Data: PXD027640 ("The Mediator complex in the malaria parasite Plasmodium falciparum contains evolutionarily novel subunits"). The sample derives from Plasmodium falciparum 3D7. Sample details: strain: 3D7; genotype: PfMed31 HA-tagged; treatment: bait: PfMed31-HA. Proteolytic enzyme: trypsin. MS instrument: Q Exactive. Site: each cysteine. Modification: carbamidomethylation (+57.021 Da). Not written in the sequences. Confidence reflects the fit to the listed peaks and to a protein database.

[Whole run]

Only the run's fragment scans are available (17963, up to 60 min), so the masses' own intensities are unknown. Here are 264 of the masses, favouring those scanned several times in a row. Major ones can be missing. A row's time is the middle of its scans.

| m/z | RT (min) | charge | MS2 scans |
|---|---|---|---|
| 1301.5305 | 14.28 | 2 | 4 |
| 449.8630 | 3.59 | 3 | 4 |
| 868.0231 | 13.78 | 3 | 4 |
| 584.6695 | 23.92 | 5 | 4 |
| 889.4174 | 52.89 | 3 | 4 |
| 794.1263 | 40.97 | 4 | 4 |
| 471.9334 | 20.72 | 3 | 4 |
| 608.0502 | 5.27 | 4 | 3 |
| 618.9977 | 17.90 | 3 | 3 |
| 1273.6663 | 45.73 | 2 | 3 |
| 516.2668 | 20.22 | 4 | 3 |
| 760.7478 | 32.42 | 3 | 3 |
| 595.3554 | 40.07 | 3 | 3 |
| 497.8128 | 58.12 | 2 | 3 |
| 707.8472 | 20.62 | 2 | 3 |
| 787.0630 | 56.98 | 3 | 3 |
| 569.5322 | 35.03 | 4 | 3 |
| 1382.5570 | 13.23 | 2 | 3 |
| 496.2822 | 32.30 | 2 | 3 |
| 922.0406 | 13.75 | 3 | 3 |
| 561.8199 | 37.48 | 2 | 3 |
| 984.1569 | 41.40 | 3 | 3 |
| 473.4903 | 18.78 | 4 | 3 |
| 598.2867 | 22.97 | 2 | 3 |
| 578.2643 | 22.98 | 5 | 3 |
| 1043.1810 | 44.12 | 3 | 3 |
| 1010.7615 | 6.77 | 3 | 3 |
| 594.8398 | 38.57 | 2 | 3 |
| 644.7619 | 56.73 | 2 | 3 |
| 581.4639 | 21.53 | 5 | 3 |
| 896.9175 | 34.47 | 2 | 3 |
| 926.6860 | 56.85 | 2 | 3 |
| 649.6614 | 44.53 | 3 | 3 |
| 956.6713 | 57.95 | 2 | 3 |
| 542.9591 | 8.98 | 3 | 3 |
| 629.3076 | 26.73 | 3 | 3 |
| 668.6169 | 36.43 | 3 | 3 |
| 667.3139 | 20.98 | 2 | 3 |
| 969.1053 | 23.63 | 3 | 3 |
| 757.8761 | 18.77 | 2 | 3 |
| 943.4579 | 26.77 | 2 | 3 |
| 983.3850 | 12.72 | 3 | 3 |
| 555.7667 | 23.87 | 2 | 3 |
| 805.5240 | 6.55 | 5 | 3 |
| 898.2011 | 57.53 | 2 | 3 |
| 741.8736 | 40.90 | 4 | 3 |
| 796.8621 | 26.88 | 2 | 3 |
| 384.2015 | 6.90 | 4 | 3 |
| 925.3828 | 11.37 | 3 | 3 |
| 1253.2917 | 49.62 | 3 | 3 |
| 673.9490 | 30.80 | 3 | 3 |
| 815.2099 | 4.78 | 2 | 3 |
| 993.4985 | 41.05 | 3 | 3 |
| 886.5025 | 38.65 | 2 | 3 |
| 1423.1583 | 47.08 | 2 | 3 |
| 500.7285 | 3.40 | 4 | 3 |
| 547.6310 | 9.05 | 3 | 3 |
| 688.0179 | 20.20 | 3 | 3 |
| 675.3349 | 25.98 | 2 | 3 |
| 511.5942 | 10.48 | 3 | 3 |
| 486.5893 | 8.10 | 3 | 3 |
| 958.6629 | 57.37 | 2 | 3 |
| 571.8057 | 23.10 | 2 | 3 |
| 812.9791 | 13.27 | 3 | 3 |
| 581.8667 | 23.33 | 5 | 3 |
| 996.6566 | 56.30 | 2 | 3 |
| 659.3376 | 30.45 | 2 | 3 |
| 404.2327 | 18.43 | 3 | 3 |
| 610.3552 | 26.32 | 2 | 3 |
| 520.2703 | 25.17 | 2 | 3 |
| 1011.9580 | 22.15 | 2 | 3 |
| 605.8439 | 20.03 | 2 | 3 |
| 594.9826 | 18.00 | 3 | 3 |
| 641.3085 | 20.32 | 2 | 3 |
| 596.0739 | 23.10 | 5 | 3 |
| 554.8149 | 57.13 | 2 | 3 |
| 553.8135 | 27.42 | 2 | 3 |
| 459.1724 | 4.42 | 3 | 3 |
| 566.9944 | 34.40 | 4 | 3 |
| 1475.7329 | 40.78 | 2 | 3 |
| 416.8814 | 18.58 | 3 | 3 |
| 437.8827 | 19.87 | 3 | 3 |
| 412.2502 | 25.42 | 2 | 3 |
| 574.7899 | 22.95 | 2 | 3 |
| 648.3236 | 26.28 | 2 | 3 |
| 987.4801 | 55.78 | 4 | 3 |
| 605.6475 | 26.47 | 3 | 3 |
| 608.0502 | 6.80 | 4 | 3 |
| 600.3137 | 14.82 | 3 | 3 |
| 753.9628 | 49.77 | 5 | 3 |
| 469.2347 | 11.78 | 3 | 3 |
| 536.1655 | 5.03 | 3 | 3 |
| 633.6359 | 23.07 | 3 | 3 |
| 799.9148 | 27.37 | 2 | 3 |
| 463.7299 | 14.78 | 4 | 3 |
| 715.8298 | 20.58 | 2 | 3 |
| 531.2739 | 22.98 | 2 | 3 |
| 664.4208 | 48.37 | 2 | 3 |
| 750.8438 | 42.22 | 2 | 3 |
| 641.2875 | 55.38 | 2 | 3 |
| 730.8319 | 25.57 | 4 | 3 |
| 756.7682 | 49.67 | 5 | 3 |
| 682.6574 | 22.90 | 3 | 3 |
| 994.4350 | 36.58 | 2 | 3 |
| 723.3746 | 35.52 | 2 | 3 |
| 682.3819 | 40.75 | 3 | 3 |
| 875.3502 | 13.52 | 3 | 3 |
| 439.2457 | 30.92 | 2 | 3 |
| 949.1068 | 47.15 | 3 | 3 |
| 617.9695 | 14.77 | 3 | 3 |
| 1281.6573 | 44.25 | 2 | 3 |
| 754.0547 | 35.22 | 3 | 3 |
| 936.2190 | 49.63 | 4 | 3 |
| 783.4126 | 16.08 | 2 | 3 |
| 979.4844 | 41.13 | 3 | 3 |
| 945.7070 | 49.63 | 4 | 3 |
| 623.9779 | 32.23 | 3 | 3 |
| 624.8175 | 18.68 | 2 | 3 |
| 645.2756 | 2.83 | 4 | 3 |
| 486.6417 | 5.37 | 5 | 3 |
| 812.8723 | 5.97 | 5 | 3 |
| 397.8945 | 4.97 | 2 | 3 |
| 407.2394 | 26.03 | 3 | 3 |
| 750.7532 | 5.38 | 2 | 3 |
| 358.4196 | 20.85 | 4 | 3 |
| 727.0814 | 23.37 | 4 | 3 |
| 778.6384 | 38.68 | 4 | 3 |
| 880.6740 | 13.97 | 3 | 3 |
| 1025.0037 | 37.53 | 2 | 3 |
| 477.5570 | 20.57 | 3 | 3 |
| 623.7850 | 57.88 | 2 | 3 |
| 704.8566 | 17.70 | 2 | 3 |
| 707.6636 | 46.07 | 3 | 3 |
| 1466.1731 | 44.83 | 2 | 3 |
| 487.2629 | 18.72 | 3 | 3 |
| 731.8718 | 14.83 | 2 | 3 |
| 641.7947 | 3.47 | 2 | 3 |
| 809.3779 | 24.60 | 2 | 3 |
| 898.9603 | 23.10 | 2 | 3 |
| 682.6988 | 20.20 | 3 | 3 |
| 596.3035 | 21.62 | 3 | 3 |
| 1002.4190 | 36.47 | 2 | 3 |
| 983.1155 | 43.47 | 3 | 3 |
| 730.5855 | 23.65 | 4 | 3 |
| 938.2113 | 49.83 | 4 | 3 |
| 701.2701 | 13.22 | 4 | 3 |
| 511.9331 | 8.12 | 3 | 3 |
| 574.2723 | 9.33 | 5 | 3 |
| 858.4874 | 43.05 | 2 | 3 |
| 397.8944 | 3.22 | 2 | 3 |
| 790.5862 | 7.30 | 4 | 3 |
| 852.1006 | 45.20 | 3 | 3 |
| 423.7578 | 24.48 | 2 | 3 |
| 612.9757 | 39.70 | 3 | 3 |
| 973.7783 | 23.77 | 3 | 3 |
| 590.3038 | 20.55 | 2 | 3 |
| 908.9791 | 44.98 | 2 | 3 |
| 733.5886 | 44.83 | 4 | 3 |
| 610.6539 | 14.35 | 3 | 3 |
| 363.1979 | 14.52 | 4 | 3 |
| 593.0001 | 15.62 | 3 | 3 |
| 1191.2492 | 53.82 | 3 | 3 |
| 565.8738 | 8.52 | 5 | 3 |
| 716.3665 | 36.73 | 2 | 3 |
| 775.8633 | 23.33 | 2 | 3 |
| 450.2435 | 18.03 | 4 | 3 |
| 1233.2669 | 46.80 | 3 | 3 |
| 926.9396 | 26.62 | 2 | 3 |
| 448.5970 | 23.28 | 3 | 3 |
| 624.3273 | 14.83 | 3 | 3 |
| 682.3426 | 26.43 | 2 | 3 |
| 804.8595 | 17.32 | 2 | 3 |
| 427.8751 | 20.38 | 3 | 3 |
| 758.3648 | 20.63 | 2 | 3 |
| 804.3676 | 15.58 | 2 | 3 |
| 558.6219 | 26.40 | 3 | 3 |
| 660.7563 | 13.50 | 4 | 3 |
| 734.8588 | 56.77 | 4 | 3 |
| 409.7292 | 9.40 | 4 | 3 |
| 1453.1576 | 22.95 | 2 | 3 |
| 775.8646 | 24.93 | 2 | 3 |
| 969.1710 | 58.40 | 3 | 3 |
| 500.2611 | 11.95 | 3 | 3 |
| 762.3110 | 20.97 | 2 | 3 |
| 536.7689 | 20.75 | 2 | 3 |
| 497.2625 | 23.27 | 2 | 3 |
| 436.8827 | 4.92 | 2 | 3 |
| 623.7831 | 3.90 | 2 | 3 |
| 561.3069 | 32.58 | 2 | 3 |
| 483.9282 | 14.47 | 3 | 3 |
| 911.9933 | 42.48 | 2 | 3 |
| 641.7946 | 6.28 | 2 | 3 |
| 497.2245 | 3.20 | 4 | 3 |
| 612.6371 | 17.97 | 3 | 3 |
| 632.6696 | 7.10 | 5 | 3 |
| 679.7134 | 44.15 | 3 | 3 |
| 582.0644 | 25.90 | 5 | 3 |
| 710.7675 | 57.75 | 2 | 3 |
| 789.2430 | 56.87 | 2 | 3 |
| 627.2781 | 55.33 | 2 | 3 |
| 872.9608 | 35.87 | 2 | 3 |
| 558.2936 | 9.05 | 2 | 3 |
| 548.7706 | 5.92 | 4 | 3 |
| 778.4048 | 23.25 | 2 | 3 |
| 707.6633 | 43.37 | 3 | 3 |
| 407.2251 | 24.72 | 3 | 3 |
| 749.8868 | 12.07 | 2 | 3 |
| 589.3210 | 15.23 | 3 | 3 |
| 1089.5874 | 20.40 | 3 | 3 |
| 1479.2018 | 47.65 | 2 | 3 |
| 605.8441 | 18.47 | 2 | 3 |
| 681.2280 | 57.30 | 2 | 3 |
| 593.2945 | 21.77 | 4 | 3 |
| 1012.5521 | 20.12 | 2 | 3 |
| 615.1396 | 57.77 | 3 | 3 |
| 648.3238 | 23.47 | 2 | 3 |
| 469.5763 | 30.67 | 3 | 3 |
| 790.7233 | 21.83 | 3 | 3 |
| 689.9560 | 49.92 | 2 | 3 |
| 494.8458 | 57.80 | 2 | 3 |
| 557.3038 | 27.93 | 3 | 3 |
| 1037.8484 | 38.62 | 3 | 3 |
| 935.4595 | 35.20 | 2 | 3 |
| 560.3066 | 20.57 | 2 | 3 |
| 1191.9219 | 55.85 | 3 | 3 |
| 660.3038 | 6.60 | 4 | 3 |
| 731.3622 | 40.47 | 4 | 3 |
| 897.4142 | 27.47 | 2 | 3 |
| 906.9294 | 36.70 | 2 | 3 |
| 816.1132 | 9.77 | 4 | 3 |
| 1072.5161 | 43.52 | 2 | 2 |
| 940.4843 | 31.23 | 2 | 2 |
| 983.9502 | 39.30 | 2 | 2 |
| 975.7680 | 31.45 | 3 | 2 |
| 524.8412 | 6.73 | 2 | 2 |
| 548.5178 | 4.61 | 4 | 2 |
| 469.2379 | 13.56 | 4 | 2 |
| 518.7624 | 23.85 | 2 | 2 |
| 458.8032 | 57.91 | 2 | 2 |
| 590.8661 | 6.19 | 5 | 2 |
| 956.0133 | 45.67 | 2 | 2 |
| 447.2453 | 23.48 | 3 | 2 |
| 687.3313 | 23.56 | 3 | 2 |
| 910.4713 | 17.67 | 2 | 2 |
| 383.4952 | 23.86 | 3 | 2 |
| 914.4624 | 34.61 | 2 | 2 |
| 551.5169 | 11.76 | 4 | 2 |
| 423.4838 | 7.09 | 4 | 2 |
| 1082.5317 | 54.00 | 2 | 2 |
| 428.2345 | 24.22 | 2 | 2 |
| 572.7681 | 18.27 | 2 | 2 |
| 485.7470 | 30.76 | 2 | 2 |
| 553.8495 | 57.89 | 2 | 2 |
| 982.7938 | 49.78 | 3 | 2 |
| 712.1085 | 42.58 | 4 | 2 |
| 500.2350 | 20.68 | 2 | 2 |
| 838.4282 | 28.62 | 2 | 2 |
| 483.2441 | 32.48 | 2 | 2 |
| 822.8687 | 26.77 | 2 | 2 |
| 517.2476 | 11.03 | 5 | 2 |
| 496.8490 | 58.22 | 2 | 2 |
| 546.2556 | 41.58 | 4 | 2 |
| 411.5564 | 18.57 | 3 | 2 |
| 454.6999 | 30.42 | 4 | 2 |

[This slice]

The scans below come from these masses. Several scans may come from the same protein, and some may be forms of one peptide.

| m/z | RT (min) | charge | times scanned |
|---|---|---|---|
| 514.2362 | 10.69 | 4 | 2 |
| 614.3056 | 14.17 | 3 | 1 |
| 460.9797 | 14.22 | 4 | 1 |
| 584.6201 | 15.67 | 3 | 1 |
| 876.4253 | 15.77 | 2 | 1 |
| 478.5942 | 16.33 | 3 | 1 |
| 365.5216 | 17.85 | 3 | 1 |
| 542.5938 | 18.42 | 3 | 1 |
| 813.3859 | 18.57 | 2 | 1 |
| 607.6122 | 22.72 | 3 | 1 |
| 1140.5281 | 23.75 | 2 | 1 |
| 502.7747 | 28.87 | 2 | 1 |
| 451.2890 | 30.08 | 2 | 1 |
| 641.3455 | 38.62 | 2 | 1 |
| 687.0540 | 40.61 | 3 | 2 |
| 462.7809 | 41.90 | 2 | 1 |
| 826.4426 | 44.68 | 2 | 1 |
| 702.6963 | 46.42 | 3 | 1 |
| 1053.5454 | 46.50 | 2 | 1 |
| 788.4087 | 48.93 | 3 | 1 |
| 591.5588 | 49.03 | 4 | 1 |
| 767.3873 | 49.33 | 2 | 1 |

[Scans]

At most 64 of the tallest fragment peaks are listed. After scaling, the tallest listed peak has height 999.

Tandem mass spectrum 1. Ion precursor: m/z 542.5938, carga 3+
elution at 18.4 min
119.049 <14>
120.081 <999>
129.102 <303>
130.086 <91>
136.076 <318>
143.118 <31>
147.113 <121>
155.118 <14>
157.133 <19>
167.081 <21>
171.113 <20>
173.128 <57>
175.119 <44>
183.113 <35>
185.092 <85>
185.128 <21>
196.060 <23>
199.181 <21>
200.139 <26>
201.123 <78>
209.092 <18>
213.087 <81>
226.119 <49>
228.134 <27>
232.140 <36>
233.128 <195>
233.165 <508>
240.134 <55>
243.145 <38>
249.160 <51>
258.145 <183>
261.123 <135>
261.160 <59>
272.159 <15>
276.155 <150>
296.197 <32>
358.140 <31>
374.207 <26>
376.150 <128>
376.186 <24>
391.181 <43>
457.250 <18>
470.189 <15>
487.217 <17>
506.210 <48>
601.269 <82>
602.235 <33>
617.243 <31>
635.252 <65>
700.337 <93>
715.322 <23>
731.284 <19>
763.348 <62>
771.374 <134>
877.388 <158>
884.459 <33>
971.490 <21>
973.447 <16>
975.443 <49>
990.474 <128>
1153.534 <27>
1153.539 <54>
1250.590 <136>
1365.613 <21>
Identified fragments: y1+ (147.113); y2+ (276.155); y3+ (391.181); y4+ (506.210); y5+ (635.252); y6+ (763.348); y7+ (877.388); y8+ (990.474); y9+ (1153.539); y10+ (1250.590); y11+ (1365.613); b2+ (261.160); b3+ (376.186); y1-H2O+ (129.102); y1-NH3+ (130.086); y2-H2O+ (258.145); y5-H2O+ (617.243); y8-NH3+ (973.447); a2+ (233.165); internal DP-CO (185.092); internal IN-CO (200.139); internal DP (213.087); internal IN (228.134); internal PY-CO (233.128); internal NK (243.145); internal PY (261.123); internal PYI (374.207); internal DPY (376.150); internal NKED (487.217); imm(F) (120.081); imm(Y) (136.076)
Interpretation: FIDPYINKEDDEK
Estimated probability: 0.99
From: Uncharacterized protein (PF3D7_1149400, Q8IHM9)

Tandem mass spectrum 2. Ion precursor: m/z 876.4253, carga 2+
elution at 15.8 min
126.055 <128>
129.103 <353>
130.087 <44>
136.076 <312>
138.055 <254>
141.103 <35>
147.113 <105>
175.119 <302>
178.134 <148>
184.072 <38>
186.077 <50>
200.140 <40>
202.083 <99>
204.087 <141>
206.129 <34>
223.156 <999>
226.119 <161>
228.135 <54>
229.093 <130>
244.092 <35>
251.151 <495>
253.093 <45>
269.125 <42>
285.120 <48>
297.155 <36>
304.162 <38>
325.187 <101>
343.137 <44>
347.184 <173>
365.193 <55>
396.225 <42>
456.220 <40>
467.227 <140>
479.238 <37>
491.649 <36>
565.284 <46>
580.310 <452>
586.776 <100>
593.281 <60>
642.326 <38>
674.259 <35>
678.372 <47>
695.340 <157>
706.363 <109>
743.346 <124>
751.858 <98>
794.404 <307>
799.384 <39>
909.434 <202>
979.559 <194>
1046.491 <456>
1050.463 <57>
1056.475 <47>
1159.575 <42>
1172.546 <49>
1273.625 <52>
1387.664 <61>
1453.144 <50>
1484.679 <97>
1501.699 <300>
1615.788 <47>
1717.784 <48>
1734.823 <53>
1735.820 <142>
Identified fragments: y1+ (175.119); y2+ (304.162); y3+ (467.227); y4+ (580.310); y5+ (695.340); y6+ (794.404); y7+ (909.434); y8+ (1046.491); y9+ (1159.575); y10+ (1273.625); y11+ (1387.664); y12+ (1501.699); b2+ (251.151); b3+ (365.193); b4+ (479.238); b5+ (593.281); b6+ (706.363); b10+ (1172.546); b10++ (586.776); y12-NH3+ (1484.679); y13-NH3++ (799.384); b3-H2O+ (347.184); a2+ (223.156); a5+ (565.284); a6+ (678.372); internal IN-CO (200.140); internal IN (228.135); internal NN (229.093); internal HD (253.093); internal NNN (343.137); internal INNN (456.220); imm(Y) (136.076)
Interpretation: HINNNLHDVDIYER
Estimated probability: 0.99
From: RNA 3'-terminal phosphate cyclase-like protein, putative (PF3D7_1471000, Q8I717)

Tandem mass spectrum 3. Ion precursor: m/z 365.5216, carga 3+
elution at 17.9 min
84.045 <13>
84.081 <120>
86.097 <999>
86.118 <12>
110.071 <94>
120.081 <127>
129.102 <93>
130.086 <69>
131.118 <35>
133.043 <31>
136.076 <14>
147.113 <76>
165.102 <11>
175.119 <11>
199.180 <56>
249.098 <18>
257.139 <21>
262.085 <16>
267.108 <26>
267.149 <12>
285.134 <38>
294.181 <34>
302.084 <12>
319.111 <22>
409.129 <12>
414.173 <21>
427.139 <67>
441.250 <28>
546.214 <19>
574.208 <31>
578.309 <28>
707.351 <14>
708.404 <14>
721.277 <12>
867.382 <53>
Identified fragments: y1+ (147.113); y2+ (294.181); y3+ (441.250); y4+ (578.309); y5+ (707.351); y6+ (867.382); y1-H2O+ (129.102); y1-NH3+ (130.086); a2+ (199.180); internal EH-H2O (249.098); internal HF-CO (257.139); internal EH (267.108); internal HF (285.134); internal CEH-H2O (409.129); internal CEH (427.139); internal CEHF (574.208); imm(E-H2O) (84.045); imm(K-NH3) (84.081); imm(L/I) (86.097); imm(H) (110.071); imm(F) (120.081); imm(C(cam)) (133.043)
Interpretation: IICEHFFK via the M+1 peak
Estimated probability: 0.99
From: RNA 3'-terminal phosphate cyclase-like protein, putative (PF3D7_1471000, Q8I717)

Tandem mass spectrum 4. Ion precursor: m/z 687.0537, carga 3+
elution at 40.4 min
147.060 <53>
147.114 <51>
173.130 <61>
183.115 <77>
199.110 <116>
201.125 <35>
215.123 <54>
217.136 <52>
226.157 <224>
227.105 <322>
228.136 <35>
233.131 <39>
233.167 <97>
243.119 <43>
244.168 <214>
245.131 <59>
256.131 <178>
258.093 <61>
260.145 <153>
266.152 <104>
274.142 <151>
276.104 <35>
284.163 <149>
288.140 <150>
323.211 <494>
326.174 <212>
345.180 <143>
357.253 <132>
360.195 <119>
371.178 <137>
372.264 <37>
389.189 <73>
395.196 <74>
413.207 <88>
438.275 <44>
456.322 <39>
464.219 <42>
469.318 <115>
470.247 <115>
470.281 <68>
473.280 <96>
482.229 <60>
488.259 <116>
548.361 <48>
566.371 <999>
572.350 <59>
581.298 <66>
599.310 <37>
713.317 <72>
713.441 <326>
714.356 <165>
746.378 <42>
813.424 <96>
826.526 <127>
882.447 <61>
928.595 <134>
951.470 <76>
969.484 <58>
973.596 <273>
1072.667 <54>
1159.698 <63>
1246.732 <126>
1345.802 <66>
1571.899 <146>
Identified fragments: nothing assigned
Interpretation: unassigned

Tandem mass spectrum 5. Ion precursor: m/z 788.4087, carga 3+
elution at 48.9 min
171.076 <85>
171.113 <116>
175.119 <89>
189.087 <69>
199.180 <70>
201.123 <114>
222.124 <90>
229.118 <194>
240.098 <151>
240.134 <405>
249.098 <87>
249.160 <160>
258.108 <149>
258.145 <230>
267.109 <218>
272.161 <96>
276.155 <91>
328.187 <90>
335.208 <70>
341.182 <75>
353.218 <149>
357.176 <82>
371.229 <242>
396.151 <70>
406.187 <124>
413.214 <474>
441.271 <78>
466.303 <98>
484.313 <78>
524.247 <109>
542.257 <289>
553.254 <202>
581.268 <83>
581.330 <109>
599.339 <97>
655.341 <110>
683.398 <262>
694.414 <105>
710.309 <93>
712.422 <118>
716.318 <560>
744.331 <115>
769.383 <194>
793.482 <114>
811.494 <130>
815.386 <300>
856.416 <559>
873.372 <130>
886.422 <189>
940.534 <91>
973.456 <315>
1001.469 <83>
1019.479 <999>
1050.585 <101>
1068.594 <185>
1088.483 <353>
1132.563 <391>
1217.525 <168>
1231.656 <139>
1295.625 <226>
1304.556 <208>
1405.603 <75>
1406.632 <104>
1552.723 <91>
Identified fragments: y2+ (276.155); y3+ (413.214); y4+ (542.257); y5+ (655.341); y6+ (769.383); y7+ (856.416); y8+ (1019.479); y9+ (1132.563); y10+ (1295.625); y12+ (1552.723); b2+ (258.145); b3+ (371.229); b4+ (484.313); b5+ (599.339); b6+ (712.422); b7+ (811.494); b8+ (940.534); b9+ (1068.594); b10+ (1231.656); y4-H2O+ (524.247); y8-H2O+ (1001.469); b2-H2O+ (240.134); b3-H2O+ (353.218); b4-H2O+ (466.303); b5-H2O+ (581.330); b6-H2O+ (694.414); b7-H2O+ (793.482); b9-H2O+ (1050.585); internal LD-CO (201.123); internal LD (229.118); internal EQ-H2O (240.098); internal EH-H2O (249.098); internal EQ (258.108); internal EH (267.109); internal DLV (328.187); internal VEQ (357.176); internal EHE (396.151); internal LDLV (441.271)
Interpretation: EKLLDLVEQYIYSNIEHEK
Estimated probability: 0.99
From: Uncharacterized protein (PF3D7_1149400, Q8IHM9)

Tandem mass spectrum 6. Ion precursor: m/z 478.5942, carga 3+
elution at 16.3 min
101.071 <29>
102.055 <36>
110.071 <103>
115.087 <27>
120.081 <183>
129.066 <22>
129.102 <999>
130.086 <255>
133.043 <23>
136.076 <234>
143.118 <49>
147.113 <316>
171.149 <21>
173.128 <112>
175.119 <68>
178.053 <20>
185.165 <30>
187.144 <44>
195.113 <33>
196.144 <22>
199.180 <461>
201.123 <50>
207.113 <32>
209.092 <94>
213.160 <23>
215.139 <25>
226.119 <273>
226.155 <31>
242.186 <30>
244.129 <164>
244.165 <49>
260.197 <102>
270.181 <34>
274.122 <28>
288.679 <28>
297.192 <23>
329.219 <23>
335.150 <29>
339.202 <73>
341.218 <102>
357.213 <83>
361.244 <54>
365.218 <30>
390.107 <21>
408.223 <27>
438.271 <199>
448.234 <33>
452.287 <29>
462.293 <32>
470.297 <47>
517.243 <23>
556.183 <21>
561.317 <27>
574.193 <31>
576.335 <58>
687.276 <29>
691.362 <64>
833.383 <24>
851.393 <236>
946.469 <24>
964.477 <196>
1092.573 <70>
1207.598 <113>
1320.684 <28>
Identified fragments: y1+ (147.113); y2+ (260.197); y3+ (361.244); y4+ (462.293); y5+ (576.335); y6+ (691.362); y7+ (851.393); y8+ (964.477); y9+ (1092.573); y10+ (1207.598); y11+ (1320.684); b4+ (470.297); y1-H2O+ (129.102); y1-NH3+ (130.086); y2-H2O+ (242.186); y7-H2O+ (833.383); y8-H2O+ (946.469); b4-H2O+ (452.287); a2+ (199.180); internal IDK (357.213); internal CDN (390.107); internal DKLC (517.243); imm(C(cam)) (133.043)
Interpretation: LIDKLCDNTTIK
Estimated probability: 0.99
From: RNA 3'-terminal phosphate cyclase-like protein, putative (PF3D7_1471000, Q8I717)

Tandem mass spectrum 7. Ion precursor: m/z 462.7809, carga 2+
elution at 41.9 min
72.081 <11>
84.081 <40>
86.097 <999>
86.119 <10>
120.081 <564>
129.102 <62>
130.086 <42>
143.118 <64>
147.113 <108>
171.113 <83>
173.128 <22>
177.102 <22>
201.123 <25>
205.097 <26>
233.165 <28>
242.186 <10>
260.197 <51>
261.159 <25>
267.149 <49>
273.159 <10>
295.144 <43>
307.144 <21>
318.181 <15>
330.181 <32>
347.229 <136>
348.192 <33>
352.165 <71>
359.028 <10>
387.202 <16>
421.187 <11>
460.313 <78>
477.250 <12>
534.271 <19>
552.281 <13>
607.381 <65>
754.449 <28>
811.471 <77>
Identified fragments: y1+ (147.113); y2+ (260.197); y3+ (347.229); y4+ (460.313); y5+ (607.381); y6+ (754.449); y7+ (811.471); b2+ (171.113); b3+ (318.181); y1-H2O+ (129.102); y1-NH3+ (130.086); y2-H2O+ (242.186); a2+ (143.118); internal IS-CO (173.128); internal GF-CO (177.102); internal IS (201.123); internal GF (205.097); internal FI-CO (233.165); internal FI (261.159); internal FF-CO (267.149); internal FF (295.144); internal FIS-H2O (330.181); internal FIS (348.192); internal GFF (352.165); imm(K-NH3) (84.081); imm(L/I) (86.097); imm(F) (120.081)
Interpretation: LGFFISLK
Estimated probability: 0.99
From: RNA 3'-terminal phosphate cyclase-like protein, putative (PF3D7_1471000, Q8I717)

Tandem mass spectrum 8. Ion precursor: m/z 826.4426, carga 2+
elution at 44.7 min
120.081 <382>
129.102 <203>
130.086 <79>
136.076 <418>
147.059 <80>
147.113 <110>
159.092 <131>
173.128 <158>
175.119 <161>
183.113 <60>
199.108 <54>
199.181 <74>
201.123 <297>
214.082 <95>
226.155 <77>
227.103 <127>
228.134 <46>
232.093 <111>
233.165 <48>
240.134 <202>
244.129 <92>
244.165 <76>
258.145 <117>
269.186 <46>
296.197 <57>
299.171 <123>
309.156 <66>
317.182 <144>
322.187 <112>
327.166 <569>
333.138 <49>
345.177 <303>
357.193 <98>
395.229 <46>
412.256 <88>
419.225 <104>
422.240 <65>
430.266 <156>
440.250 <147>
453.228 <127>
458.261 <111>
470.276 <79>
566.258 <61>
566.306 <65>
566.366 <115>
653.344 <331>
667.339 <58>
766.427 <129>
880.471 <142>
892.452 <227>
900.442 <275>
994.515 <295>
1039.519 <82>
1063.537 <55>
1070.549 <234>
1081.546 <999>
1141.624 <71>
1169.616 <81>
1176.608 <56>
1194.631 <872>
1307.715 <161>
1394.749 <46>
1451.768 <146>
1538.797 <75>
Identified fragments: y1+ (175.119); y2+ (322.187); y3+ (453.228); y4+ (566.306); y5+ (653.344); y6+ (766.427); y7+ (880.471); y8+ (994.515); y9+ (1081.546); y10+ (1194.631); y11+ (1307.715); y12+ (1394.749); y13+ (1451.768); y14+ (1538.797); b2+ (201.123); b3+ (258.145); b4+ (345.177); b5+ (458.261); y9-H2O+ (1063.537); b2-H2O+ (183.113); b3-H2O+ (240.134); b4-H2O+ (327.166); b5-H2O+ (440.250); a2+ (173.128); a4+ (317.182); a5+ (430.266); internal SGS-H2O (214.082); internal NI (228.134); internal SGS (232.093); imm(F) (120.081)
Interpretation: ISGSILSNNISLMFR
Estimated probability: 0.99
From: RNA 3'-terminal phosphate cyclase-like protein, putative (PF3D7_1471000, Q8I717)

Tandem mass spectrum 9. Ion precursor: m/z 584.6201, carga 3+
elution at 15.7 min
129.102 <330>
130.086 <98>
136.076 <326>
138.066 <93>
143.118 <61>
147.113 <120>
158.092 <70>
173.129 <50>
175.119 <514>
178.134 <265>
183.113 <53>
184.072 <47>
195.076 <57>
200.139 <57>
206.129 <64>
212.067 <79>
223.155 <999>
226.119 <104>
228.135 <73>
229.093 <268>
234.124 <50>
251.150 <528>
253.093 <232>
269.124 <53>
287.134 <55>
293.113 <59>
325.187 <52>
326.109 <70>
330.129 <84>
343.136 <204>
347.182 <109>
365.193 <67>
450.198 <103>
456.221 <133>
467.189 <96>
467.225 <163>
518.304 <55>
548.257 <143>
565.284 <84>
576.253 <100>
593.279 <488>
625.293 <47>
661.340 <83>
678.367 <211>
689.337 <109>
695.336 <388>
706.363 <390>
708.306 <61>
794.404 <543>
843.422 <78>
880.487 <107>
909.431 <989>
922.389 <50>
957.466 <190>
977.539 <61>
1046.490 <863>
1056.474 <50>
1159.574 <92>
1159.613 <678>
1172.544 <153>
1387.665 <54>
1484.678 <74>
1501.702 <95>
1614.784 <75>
The same neutral mass as scan 2, at another charge and at about the same time. The peaks in common include that scan's y3+, y5+, y6+, y7+, y8+, y9+, y11+ and y12+.
Identified fragments: y1+ (175.119); y3+ (467.225); y5+ (695.336); y6+ (794.404); y7+ (909.431); y8+ (1046.490); y9+ (1159.574); y11+ (1387.665); y12+ (1501.702); y13+ (1614.784); b2+ (251.150); b3+ (365.193); b5+ (593.279); b6+ (706.363); b7+ (843.422); b10+ (1172.544); y1-NH3+ (158.092); y2-NH3+ (287.134); y3-NH3+ (450.198); y12-NH3+ (1484.678); b3-H2O+ (347.182); b5-NH3+ (576.253); b6-NH3+ (689.337); a2+ (223.155); a5+ (565.284); a6+ (678.367); internal IN-CO (200.139); internal IN (228.135); internal NN (229.093); internal HD (253.093); internal YE (293.113); internal DVD (330.129); internal NNN (343.136); internal INNN (456.221); internal HDVD (467.189); imm(Y) (136.076)
Interpretation: HINNNLHDVDIYER
Estimated probability: 0.99
From: RNA 3'-terminal phosphate cyclase-like protein, putative (PF3D7_1471000, Q8I717)

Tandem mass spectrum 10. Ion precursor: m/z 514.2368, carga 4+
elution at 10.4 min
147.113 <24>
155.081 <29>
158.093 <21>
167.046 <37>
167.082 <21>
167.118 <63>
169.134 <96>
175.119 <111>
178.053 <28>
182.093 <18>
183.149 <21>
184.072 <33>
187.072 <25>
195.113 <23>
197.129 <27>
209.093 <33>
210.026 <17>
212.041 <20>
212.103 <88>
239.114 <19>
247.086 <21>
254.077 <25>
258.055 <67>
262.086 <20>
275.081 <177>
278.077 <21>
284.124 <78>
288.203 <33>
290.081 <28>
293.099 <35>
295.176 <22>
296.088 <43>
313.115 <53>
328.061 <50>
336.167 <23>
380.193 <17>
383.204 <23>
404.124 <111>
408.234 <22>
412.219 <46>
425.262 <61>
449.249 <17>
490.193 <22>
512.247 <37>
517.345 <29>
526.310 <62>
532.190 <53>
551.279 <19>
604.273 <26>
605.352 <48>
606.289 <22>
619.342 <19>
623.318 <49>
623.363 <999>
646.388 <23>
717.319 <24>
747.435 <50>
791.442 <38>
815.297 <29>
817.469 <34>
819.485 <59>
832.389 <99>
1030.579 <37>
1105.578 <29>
Identified fragments: nothing assigned
Interpretation: not identified

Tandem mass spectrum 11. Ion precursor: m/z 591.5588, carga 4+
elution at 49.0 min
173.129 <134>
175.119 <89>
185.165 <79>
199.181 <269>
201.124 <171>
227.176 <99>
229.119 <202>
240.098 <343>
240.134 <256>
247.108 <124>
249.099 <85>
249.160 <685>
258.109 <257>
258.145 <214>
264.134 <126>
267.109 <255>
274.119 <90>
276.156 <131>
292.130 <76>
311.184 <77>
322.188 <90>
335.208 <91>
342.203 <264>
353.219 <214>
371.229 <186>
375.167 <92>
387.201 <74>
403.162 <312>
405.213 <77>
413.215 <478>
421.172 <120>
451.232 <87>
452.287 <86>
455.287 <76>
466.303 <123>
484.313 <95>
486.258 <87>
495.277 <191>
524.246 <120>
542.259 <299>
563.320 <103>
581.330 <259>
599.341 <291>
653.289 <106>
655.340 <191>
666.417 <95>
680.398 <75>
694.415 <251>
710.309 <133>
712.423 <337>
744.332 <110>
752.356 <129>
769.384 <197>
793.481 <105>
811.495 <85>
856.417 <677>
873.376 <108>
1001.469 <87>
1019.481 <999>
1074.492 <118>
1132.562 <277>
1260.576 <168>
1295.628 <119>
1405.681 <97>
Same neutral mass as scan 5, in a different charge state and at about the same time. Recurring here: that scan's y3+, y4+, y5+, y6+, y7+, y8+, y9+ and y10+.
Identified fragments: y2+ (276.156); y3+ (413.215); y4+ (542.259); y5+ (655.340); y6+ (769.384); y7+ (856.417); y8+ (1019.481); y9+ (1132.562); y10+ (1295.628); b2+ (258.145); b3+ (371.229); b4+ (484.313); b5+ (599.341); b6+ (712.423); b7+ (811.495); y4-H2O+ (524.246); y6-NH3+ (752.356); y8-H2O+ (1001.469); y11-H2O+ (1405.681); b2-H2O+ (240.134); b3-H2O+ (353.219); b4-H2O+ (466.303); b5-H2O+ (581.330); b6-H2O+ (694.415); b7-H2O+ (793.481); internal LL-CO (199.181); internal LD-CO (201.124); internal LL (227.176); internal LD (229.119); internal EQ-H2O (240.098); internal EH-H2O (249.099); internal EQ (258.109); internal QY-CO (264.134); internal EH (267.109); internal QY (292.130); internal LLD (342.203); internal EQY-H2O (403.162); internal QYI (405.213); internal EQY (421.172); internal LLDL (455.287)
Interpretation: EKLLDLVEQYIYSNIEHEK
Estimated probability: 0.99
From: Uncharacterized protein (PF3D7_1149400, Q8IHM9)

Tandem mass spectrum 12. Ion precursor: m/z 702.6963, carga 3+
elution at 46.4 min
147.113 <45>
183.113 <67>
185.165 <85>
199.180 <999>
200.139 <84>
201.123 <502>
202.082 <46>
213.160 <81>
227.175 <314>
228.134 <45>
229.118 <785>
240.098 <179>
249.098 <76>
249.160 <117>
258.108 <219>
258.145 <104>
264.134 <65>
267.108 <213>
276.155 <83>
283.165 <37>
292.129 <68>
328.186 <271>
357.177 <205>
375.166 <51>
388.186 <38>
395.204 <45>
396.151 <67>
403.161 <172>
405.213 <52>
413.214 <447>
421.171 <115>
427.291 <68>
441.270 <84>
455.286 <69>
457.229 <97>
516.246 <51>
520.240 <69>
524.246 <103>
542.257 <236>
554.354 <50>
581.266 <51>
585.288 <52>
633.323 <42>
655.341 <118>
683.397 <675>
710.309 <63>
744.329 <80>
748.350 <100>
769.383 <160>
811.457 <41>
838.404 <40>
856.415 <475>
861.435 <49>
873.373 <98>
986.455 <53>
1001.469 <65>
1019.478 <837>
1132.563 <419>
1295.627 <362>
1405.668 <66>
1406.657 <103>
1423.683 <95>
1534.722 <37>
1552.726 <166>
Relative to scan 5, this peptide measures about 257.14 Da lighter. Recurring here: scan 5's y4+, y5+, y6+, y7+, y8+, y9+, y10+ and y12+. Moved by the same mass: scan 5's b4+ to 227.175 (b2+ here), b6+ to 455.286 (b4+ here), b7+ to 554.354 (b5+ here), b8+ to 683.397 (b6+ here), b9+ to 811.457 (b7+ here).
Identified fragments: y1+ (147.113); y2+ (276.155); y3+ (413.214); y4+ (542.257); y5+ (655.341); y6+ (769.383); y7+ (856.415); y8+ (1019.478); y9+ (1132.563); y10+ (1295.627); y11+ (1423.683); y12+ (1552.726); b2+ (227.175); b4+ (455.286); b5+ (554.354); b6+ (683.397); b7+ (811.457); y2-H2O+ (258.145); y3-H2O+ (395.204); y4-H2O+ (524.246); y7-H2O+ (838.404); y8-H2O+ (1001.469); y11-H2O+ (1405.668); y11-NH3+ (1406.657); y12-H2O+ (1534.722); a2+ (199.180); a4+ (427.291); internal LV-CO (185.165); internal NI-CO (200.139); internal LD-CO (201.123); internal SN (202.082); internal LV (213.160); internal NI (228.134); internal LD (229.118); internal EQ-H2O (240.098); internal EH-H2O (249.098); internal EQ (258.108); internal QY-CO (264.134); internal EH (267.108); internal QY (292.129); internal DLV (328.186); internal VEQ (357.177); internal EHE (396.151); internal EQY-H2O (403.161); internal QYI (405.213); internal EQY (421.171); internal LDLV (441.270); internal DLVE (457.229); internal VEQY (520.240)
Interpretation: LLDLVEQYIYSNIEHEK
Estimated probability: 0.99
From: Uncharacterized protein (PF3D7_1149400, Q8IHM9)

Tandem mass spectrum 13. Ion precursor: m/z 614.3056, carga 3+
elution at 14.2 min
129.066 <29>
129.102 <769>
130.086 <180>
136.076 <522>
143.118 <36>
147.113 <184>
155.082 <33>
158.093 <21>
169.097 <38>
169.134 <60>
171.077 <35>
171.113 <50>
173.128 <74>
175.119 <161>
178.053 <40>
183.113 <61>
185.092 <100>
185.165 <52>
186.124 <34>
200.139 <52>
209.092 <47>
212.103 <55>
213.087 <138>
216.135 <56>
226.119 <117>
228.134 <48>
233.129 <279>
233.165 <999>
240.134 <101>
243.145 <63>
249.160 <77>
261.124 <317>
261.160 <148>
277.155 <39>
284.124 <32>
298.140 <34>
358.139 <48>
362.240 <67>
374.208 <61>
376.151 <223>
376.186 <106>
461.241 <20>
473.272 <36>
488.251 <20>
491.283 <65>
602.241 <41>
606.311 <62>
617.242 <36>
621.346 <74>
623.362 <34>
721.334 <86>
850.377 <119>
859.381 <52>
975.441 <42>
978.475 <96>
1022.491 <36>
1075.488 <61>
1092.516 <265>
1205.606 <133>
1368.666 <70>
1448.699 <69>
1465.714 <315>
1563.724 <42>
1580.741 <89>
Compared with scan 1, the neutral mass is about 215.14 Da heavier. Shared peaks include scan 1's b2+, b3+ and y1+. Moved by the same mass: that scan's y2+ to 491.283 (y4+ here), y3+ to 606.311 (y5+ here), y4+ to 721.334 (y6+ here), y5+ to 850.377 (y7+ here), y6+ to 978.475 (y8+ here).
Identified fragments: y1+ (147.113); y3+ (362.240); y4+ (491.283); y5+ (606.311); y6+ (721.334); y7+ (850.377); y8+ (978.475); y9+ (1092.516); y10+ (1205.606); y11+ (1368.666); y12+ (1465.714); y13+ (1580.741); b2+ (261.160); b3+ (376.186); y1-H2O+ (129.102); y1-NH3+ (130.086); y2-H2O+ (216.135); y4-H2O+ (473.272); y9-NH3+ (1075.488); y12-NH3+ (1448.699); y13-NH3+ (1563.724); a2+ (233.165); internal DP-CO (185.092); internal IN-CO (200.139); internal DP (213.087); internal IN (228.134); internal PY-CO (233.129); internal NK (243.145); internal YI-CO (249.160); internal PY (261.124); internal YI (277.155); internal PYI (374.208); internal DPY (376.151); internal PYIN (488.251); imm(Y) (136.076)
Interpretation: FIDPYINKEDDEKSK
Estimated probability: 0.99
From: Uncharacterized protein (PF3D7_1149400, Q8IHM9)

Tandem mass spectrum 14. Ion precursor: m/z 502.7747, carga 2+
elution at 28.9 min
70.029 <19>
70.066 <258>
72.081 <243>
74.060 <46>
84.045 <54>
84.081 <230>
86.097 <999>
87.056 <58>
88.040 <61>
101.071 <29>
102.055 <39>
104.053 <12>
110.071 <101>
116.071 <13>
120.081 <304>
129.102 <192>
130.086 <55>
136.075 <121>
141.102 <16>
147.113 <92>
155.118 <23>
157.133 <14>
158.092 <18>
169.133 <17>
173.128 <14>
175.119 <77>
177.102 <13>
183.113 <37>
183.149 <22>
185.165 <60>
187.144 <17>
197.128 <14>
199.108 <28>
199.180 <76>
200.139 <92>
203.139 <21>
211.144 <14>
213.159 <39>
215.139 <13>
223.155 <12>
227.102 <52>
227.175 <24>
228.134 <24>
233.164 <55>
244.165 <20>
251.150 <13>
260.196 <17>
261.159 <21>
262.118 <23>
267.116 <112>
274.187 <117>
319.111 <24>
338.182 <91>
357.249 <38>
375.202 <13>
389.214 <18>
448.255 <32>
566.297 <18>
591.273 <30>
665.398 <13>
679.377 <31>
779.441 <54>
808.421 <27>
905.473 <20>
Identified fragments: y1+ (175.119); y2+ (338.182); y4+ (566.297); y5+ (679.377); y6+ (808.421); y7+ (905.473); b2+ (197.128); y1-NH3+ (158.092); a2+ (169.133); internal PE-CO (199.108); internal IL-CO (199.180); internal PE (227.102); internal IL (227.175); imm(P) (70.066); imm(V) (72.081); imm(E-H2O) (84.045); imm(L/I) (86.097); imm(D) (88.040); imm(E) (102.055); imm(Y) (136.075)
Interpretation: VPEILDYR
Estimated probability: 0.99
From: Falcipain-1 (FP1, P25805)

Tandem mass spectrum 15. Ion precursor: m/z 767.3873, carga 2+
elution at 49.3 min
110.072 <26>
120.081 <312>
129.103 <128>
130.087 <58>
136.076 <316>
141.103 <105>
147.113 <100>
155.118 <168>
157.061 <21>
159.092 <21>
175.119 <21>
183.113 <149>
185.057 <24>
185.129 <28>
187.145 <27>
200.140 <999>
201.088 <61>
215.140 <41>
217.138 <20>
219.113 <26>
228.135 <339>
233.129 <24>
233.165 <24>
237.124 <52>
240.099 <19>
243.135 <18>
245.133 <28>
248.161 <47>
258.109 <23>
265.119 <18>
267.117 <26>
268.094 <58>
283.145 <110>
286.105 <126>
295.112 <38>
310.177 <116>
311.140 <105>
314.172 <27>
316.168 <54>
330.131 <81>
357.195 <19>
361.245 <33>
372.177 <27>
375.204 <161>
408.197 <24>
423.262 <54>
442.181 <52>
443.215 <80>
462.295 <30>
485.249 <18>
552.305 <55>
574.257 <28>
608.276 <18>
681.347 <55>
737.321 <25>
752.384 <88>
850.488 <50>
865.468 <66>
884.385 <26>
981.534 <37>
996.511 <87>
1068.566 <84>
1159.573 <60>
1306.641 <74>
Identified fragments: y1+ (147.113); y2+ (310.177); y3+ (423.262); y4+ (552.305); y5+ (681.347); y6+ (752.384); y7+ (865.468); y8+ (996.511); y9+ (1159.573); y10+ (1306.641); b2+ (228.135); b3+ (375.204); y1-H2O+ (129.103); y1-NH3+ (130.087); b3-H2O+ (357.195); a2+ (200.140); internal LA (185.129); internal AE (201.088); internal EI-CO (215.140); internal ML-CO (217.138); internal EI (243.135); internal ML (245.133); internal YM-CO (267.117); internal FY-CO (283.145); internal YM (295.112); internal FY (311.140); internal LAE (314.172); internal MLA (316.168); internal AEE (330.131); internal EEI (372.177); internal YML (408.197); internal FYM (442.181); internal LAEE (443.215); imm(F) (120.081); imm(Y) (136.076)
Interpretation: NIFYMLAEEIYK
Estimated probability: 0.99
From: Ras-related protein Rab-5A (PF3D7_0211200, O96193)
Further peaks fit a co-eluting peptide: DSTYSMSSTLTLTK (2+), giving y2+ (248.161); y3+ (361.245); y4+ (462.295); y8+ (850.488); y9+ (981.534); y10+ (1068.566)

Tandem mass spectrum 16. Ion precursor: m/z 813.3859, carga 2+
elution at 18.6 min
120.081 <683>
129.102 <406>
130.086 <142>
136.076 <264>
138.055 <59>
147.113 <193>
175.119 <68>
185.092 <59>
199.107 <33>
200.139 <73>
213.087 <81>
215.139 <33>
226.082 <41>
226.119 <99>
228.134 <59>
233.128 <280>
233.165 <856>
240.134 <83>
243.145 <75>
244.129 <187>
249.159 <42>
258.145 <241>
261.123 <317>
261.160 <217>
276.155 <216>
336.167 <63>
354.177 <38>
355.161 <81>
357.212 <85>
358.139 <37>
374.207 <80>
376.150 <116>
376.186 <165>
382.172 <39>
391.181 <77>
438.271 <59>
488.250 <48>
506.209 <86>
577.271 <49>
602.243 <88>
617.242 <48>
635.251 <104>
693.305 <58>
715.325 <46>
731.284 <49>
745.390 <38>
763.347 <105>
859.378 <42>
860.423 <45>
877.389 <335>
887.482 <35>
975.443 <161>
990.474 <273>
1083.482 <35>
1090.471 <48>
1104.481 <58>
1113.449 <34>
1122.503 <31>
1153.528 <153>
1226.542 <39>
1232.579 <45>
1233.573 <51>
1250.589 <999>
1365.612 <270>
Same neutral mass as scan 1, at another charge and at about the same time. The peaks in common include that scan's y4+, y5+, y6+, y7+, y8+, y9+, y10+ and y11+.
Identified fragments: y1+ (147.113); y2+ (276.155); y3+ (391.181); y4+ (506.209); y5+ (635.251); y6+ (763.347); y7+ (877.389); y8+ (990.474); y9+ (1153.528); y9++ (577.271); y10+ (1250.589); y11+ (1365.612); b2+ (261.160); b3+ (376.186); y1-H2O+ (129.102); y1-NH3+ (130.086); y2-H2O+ (258.145); y5-H2O+ (617.242); y7-H2O+ (859.378); y10-H2O+ (1232.579); y10-NH3+ (1233.573); a2+ (233.165); internal DP-CO (185.092); internal IN-CO (200.139); internal DP (213.087); internal IN (228.134); internal PY-CO (233.128); internal NK (243.145); internal PY (261.123); internal PYI (374.207); internal DPY (376.150); internal PYIN (488.250); internal PYINKE (745.390); imm(F) (120.081); imm(Y) (136.076)
Interpretation: FIDPYINKEDDEK
Estimated probability: 0.99
From: Uncharacterized protein (PF3D7_1149400, Q8IHM9)

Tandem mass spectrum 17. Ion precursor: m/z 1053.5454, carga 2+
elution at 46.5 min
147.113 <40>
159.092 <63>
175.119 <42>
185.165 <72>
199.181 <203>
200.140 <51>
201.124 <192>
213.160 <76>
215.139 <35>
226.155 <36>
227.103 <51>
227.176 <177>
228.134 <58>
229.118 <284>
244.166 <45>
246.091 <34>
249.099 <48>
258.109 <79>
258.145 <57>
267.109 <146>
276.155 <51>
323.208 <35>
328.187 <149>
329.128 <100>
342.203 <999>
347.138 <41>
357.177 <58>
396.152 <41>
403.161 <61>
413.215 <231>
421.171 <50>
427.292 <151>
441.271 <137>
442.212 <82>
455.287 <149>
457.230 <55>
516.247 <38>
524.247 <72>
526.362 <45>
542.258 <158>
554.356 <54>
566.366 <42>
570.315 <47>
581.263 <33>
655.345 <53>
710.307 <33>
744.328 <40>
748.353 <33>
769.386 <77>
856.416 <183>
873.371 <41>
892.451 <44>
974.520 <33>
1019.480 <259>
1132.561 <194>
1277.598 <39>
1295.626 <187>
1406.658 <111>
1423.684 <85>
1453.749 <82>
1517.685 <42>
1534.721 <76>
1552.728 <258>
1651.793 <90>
The same neutral mass as scan 12, at another charge and at about the same time. Recurring here: scan 12's y5+, y6+, y7+, y8+, y9+, y10+, y11+ and y12+.
Identified fragments: y1+ (147.113); y2+ (276.155); y3+ (413.215); y4+ (542.258); y5+ (655.345); y6+ (769.386); y7+ (856.416); y8+ (1019.480); y9+ (1132.561); y10+ (1295.626); y11+ (1423.684); y12+ (1552.728); y13+ (1651.793); b2+ (227.176); b3+ (342.203); b4+ (455.287); b5+ (554.356); b8+ (974.520); y2-H2O+ (258.145); y4-H2O+ (524.247); y11-NH3+ (1406.658); y12-H2O+ (1534.721); a2+ (199.181); a4+ (427.292); a5+ (526.362); internal LV-CO (185.165); internal NI-CO (200.140); internal LD-CO (201.124); internal LV (213.160); internal NI (228.134); internal LD (229.118); internal EH-H2O (249.099); internal EQ (258.109); internal EH (267.109); internal DLV (328.187); internal VEQ (357.177); internal EHE (396.152); internal EQY-H2O (403.161); internal EQY (421.171); internal LDLV (441.271); internal DLVE (457.230)
Interpretation: LLDLVEQYIYSNIEHEK
Estimated probability: 0.99
From: Uncharacterized protein (PF3D7_1149400, Q8IHM9)

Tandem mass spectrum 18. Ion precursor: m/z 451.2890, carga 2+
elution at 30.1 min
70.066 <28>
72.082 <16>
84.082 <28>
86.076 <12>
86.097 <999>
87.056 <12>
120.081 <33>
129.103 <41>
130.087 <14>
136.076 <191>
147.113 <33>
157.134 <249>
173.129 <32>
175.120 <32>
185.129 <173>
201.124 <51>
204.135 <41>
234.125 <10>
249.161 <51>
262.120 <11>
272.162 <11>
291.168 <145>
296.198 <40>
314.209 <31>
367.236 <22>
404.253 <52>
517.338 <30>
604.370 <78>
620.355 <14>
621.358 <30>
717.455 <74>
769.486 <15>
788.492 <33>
Identified fragments: y1+ (147.113); y2+ (204.135); y3+ (291.168); y4+ (404.253); y5+ (517.338); y6+ (604.370); y7+ (717.455); y8+ (788.492); b2+ (185.129); y1-H2O+ (129.103); y1-NH3+ (130.087); b4-H2O+ (367.236); a2+ (157.134); internal LS-CO (173.129); internal LS (201.124); internal ALS (272.162); internal LSL-H2O (296.198); internal LSL (314.209); imm(K-NH3) (84.082); imm(L/I) (86.097)
Interpretation: LALSLISGK
Estimated probability: 0.99
From: RNA 3'-terminal phosphate cyclase-like protein, putative (PF3D7_1471000, Q8I717)

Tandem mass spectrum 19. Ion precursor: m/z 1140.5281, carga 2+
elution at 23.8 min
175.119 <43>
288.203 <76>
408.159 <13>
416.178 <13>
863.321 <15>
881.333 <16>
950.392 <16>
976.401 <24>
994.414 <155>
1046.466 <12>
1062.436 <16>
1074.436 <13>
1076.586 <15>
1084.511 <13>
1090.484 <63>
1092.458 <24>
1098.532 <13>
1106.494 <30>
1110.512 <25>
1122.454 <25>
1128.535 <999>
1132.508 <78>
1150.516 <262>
Identified fragments: nothing assigned
Interpretation: no reliable match

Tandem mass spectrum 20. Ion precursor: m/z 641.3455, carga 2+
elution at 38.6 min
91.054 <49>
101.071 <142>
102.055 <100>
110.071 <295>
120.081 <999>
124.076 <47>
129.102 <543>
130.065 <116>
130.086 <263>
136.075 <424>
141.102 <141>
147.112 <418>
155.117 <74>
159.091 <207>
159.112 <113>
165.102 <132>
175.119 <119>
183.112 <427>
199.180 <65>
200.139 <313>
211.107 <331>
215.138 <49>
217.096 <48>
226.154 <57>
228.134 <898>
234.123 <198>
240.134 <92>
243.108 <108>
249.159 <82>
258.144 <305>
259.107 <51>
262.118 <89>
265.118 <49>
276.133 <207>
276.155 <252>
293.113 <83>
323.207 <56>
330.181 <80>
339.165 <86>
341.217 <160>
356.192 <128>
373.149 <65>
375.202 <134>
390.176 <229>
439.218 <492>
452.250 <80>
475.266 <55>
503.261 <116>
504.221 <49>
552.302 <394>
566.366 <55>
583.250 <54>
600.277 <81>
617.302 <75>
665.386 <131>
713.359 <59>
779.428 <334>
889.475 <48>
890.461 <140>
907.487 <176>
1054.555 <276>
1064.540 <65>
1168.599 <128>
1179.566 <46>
Identified fragments: y1+ (147.112); y2+ (276.155); y3+ (439.218); y4+ (552.302); y5+ (665.386); y6+ (779.428); y7+ (907.487); y8+ (1054.555); y9+ (1168.599); b2+ (228.134); b3+ (375.202); b4+ (503.261); b5+ (617.302); y1-H2O+ (129.102); y1-NH3+ (130.086); y2-H2O+ (258.144); y7-H2O+ (889.475); y7-NH3+ (890.461); b2-NH3+ (211.107); b5-NH3+ (600.277); b6-NH3+ (713.359); a2+ (200.139); a4+ (475.266); internal NF-CO (234.123); internal QN (243.108); internal NF (262.118); internal YE-CO (265.118); internal FQ (276.133); internal YE (293.113); internal NIL (341.217); internal QNI (356.192); internal NFQ (390.176); internal NFQN (504.221); imm(Q) (101.071); imm(E) (102.055); imm(F) (120.081); imm(Y) (136.075)
Interpretation: INFQNILYEK
Estimated probability: 0.99
From: Uncharacterized protein (PF3D7_1149400, Q8IHM9)

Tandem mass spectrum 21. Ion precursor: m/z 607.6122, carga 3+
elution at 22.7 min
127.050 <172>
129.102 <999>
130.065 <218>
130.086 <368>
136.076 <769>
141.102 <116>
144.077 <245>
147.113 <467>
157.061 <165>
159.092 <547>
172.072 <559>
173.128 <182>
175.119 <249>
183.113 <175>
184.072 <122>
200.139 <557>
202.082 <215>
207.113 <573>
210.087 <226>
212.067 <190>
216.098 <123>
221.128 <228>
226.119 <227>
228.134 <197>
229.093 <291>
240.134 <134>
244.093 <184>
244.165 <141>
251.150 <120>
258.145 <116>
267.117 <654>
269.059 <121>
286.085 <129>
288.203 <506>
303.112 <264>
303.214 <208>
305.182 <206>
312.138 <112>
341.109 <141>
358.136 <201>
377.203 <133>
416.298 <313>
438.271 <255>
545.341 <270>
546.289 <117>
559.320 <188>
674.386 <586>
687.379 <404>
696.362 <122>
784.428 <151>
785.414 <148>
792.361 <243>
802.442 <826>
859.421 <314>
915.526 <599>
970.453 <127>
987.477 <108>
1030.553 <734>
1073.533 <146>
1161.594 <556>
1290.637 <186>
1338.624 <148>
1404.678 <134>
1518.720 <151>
Identified fragments: y1+ (147.113); y2+ (303.214); y3+ (416.298); y4+ (545.341); y5+ (674.386); y6+ (802.442); y7+ (915.526); y8+ (1030.553); y9+ (1161.594); y10+ (1290.637); y11+ (1404.678); y12+ (1518.720); b2+ (172.072); b3+ (303.112); y1-H2O+ (129.102); y1-NH3+ (130.086); y3-NH3++ (200.139); y6-H2O+ (784.428); y6-NH3+ (785.414); b3-NH3+ (286.085); a2+ (144.077); internal NE-CO (216.098); internal NN (229.093); internal NE (244.093); internal NNE (358.136)
Interpretation: NGMNNEMDIQEELRK
Estimated probability: 0.99
From: RNA 3'-terminal phosphate cyclase-like protein, putative (PF3D7_1471000, Q8I717)

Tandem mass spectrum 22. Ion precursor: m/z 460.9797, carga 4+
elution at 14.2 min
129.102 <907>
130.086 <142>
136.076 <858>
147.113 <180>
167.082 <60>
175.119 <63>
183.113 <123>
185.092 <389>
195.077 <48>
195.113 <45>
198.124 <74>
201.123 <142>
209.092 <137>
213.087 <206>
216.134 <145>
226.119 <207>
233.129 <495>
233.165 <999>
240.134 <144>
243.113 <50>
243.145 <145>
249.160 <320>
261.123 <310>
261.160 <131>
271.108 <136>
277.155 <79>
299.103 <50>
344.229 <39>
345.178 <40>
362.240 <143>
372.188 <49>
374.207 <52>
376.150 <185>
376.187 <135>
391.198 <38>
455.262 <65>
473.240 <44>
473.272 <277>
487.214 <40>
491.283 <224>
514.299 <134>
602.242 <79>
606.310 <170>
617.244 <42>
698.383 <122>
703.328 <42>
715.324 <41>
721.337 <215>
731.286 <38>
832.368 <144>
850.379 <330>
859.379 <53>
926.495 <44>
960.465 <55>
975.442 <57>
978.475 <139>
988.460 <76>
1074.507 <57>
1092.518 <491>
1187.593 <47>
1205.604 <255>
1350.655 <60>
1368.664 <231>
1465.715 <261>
The same neutral mass as scan 13, in a different charge state and at about the same time. Shared peaks include scan 13's y5+, y6+, y7+, y8+, y9+, y10+, y11+ and y12+.
Identified fragments: y1+ (147.113); y3+ (362.240); y4+ (491.283); y5+ (606.310); y6+ (721.337); y7+ (850.379); y8+ (978.475); y9+ (1092.518); y10+ (1205.604); y11+ (1368.664); y12+ (1465.715); b2+ (261.160); b3+ (376.187); b4+ (473.240); y1-H2O+ (129.102); y1-NH3+ (130.086); y2-H2O+ (216.134); y3-H2O+ (344.229); y4-H2O+ (473.272); y6-H2O+ (703.328); y7-H2O+ (832.368); y8-H2O+ (960.465); y9-H2O+ (1074.507); y10-H2O+ (1187.593); y11-H2O+ (1350.655); a2+ (233.165); internal DP-CO (185.092); internal DP (213.087); internal PY-CO (233.129); internal NK (243.145); internal YI-CO (249.160); internal PY (261.123); internal YI (277.155); internal EKS (345.178); internal NKE (372.188); internal PYI (374.207); internal DPY (376.150); internal YIN (391.198); internal NKED (487.214); imm(Y) (136.076)
Interpretation: FIDPYINKEDDEKSK
Estimated probability: 0.99
From: Uncharacterized protein (PF3D7_1149400, Q8IHM9)

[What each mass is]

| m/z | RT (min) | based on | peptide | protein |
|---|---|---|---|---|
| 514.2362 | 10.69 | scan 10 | unknown | - |
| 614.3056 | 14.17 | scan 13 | FIDPYINKEDDEKSK | Uncharacterized protein (Q8IHM9) |
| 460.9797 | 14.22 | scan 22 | FIDPYINKEDDEKSK | Uncharacterized protein (Q8IHM9) |
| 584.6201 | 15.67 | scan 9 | HINNNLHDVDIYER | RNA 3'-terminal phosphate cyclase-like protein, putative (Q8I717) |
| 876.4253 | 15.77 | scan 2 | HINNNLHDVDIYER | RNA 3'-terminal phosphate cyclase-like protein, putative (Q8I717) |
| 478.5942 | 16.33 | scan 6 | LIDKLCDNTTIK | RNA 3'-terminal phosphate cyclase-like protein, putative (Q8I717) |
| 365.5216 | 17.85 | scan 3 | IICEHFFK via the M+1 peak | RNA 3'-terminal phosphate cyclase-like protein, putative (Q8I717) |
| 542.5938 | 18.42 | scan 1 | FIDPYINKEDDEK | Uncharacterized protein (Q8IHM9) |
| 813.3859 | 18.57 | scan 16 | FIDPYINKEDDEK | Uncharacterized protein (Q8IHM9) |
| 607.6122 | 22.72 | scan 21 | NGMNNEMDIQEELRK | RNA 3'-terminal phosphate cyclase-like protein, putative (Q8I717) |
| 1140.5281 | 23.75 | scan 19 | unknown | - |
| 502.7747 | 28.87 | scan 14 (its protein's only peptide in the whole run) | VPEILDYR | FP1 (rests on one peptide) |
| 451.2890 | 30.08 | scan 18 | LALSLISGK | RNA 3'-terminal phosphate cyclase-like protein, putative (Q8I717) |
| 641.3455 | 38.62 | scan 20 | INFQNILYEK | Uncharacterized protein (Q8IHM9) |
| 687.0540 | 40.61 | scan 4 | unknown | - |
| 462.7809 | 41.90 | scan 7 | LGFFISLK | RNA 3'-terminal phosphate cyclase-like protein, putative (Q8I717) |
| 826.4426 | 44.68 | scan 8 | ISGSILSNNISLMFR | RNA 3'-terminal phosphate cyclase-like protein, putative (Q8I717) |
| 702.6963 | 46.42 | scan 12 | LLDLVEQYIYSNIEHEK | Uncharacterized protein (Q8IHM9) |
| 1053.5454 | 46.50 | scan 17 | LLDLVEQYIYSNIEHEK | Uncharacterized protein (Q8IHM9) |
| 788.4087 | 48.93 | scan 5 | EKLLDLVEQYIYSNIEHEK | Uncharacterized protein (Q8IHM9) |
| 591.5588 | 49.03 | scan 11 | EKLLDLVEQYIYSNIEHEK | Uncharacterized protein (Q8IHM9) |
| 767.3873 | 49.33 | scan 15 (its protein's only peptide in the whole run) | NIFYMLAEEIYK | Ras-related protein Rab-5A (O96193) (rests on one peptide) |

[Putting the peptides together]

- Scans 1, 5, 11, 12, 13, 16, 17, 20 and 22: 5 peptides of Uncharacterized protein (PF3D7_1149400, Q8IHM9). These scans cover residues 139-157 and 163-187 of its 209 residues.
- Scans 2, 3, 6, 7, 8, 9, 18 and 21: 7 peptides of RNA 3'-terminal phosphate cyclase-like protein, putative (PF3D7_1471000, Q8I717). These scans cover residues 13-21, 38-52, 74-85, 164-171, 222-236 and 357-378 of its 467 residues.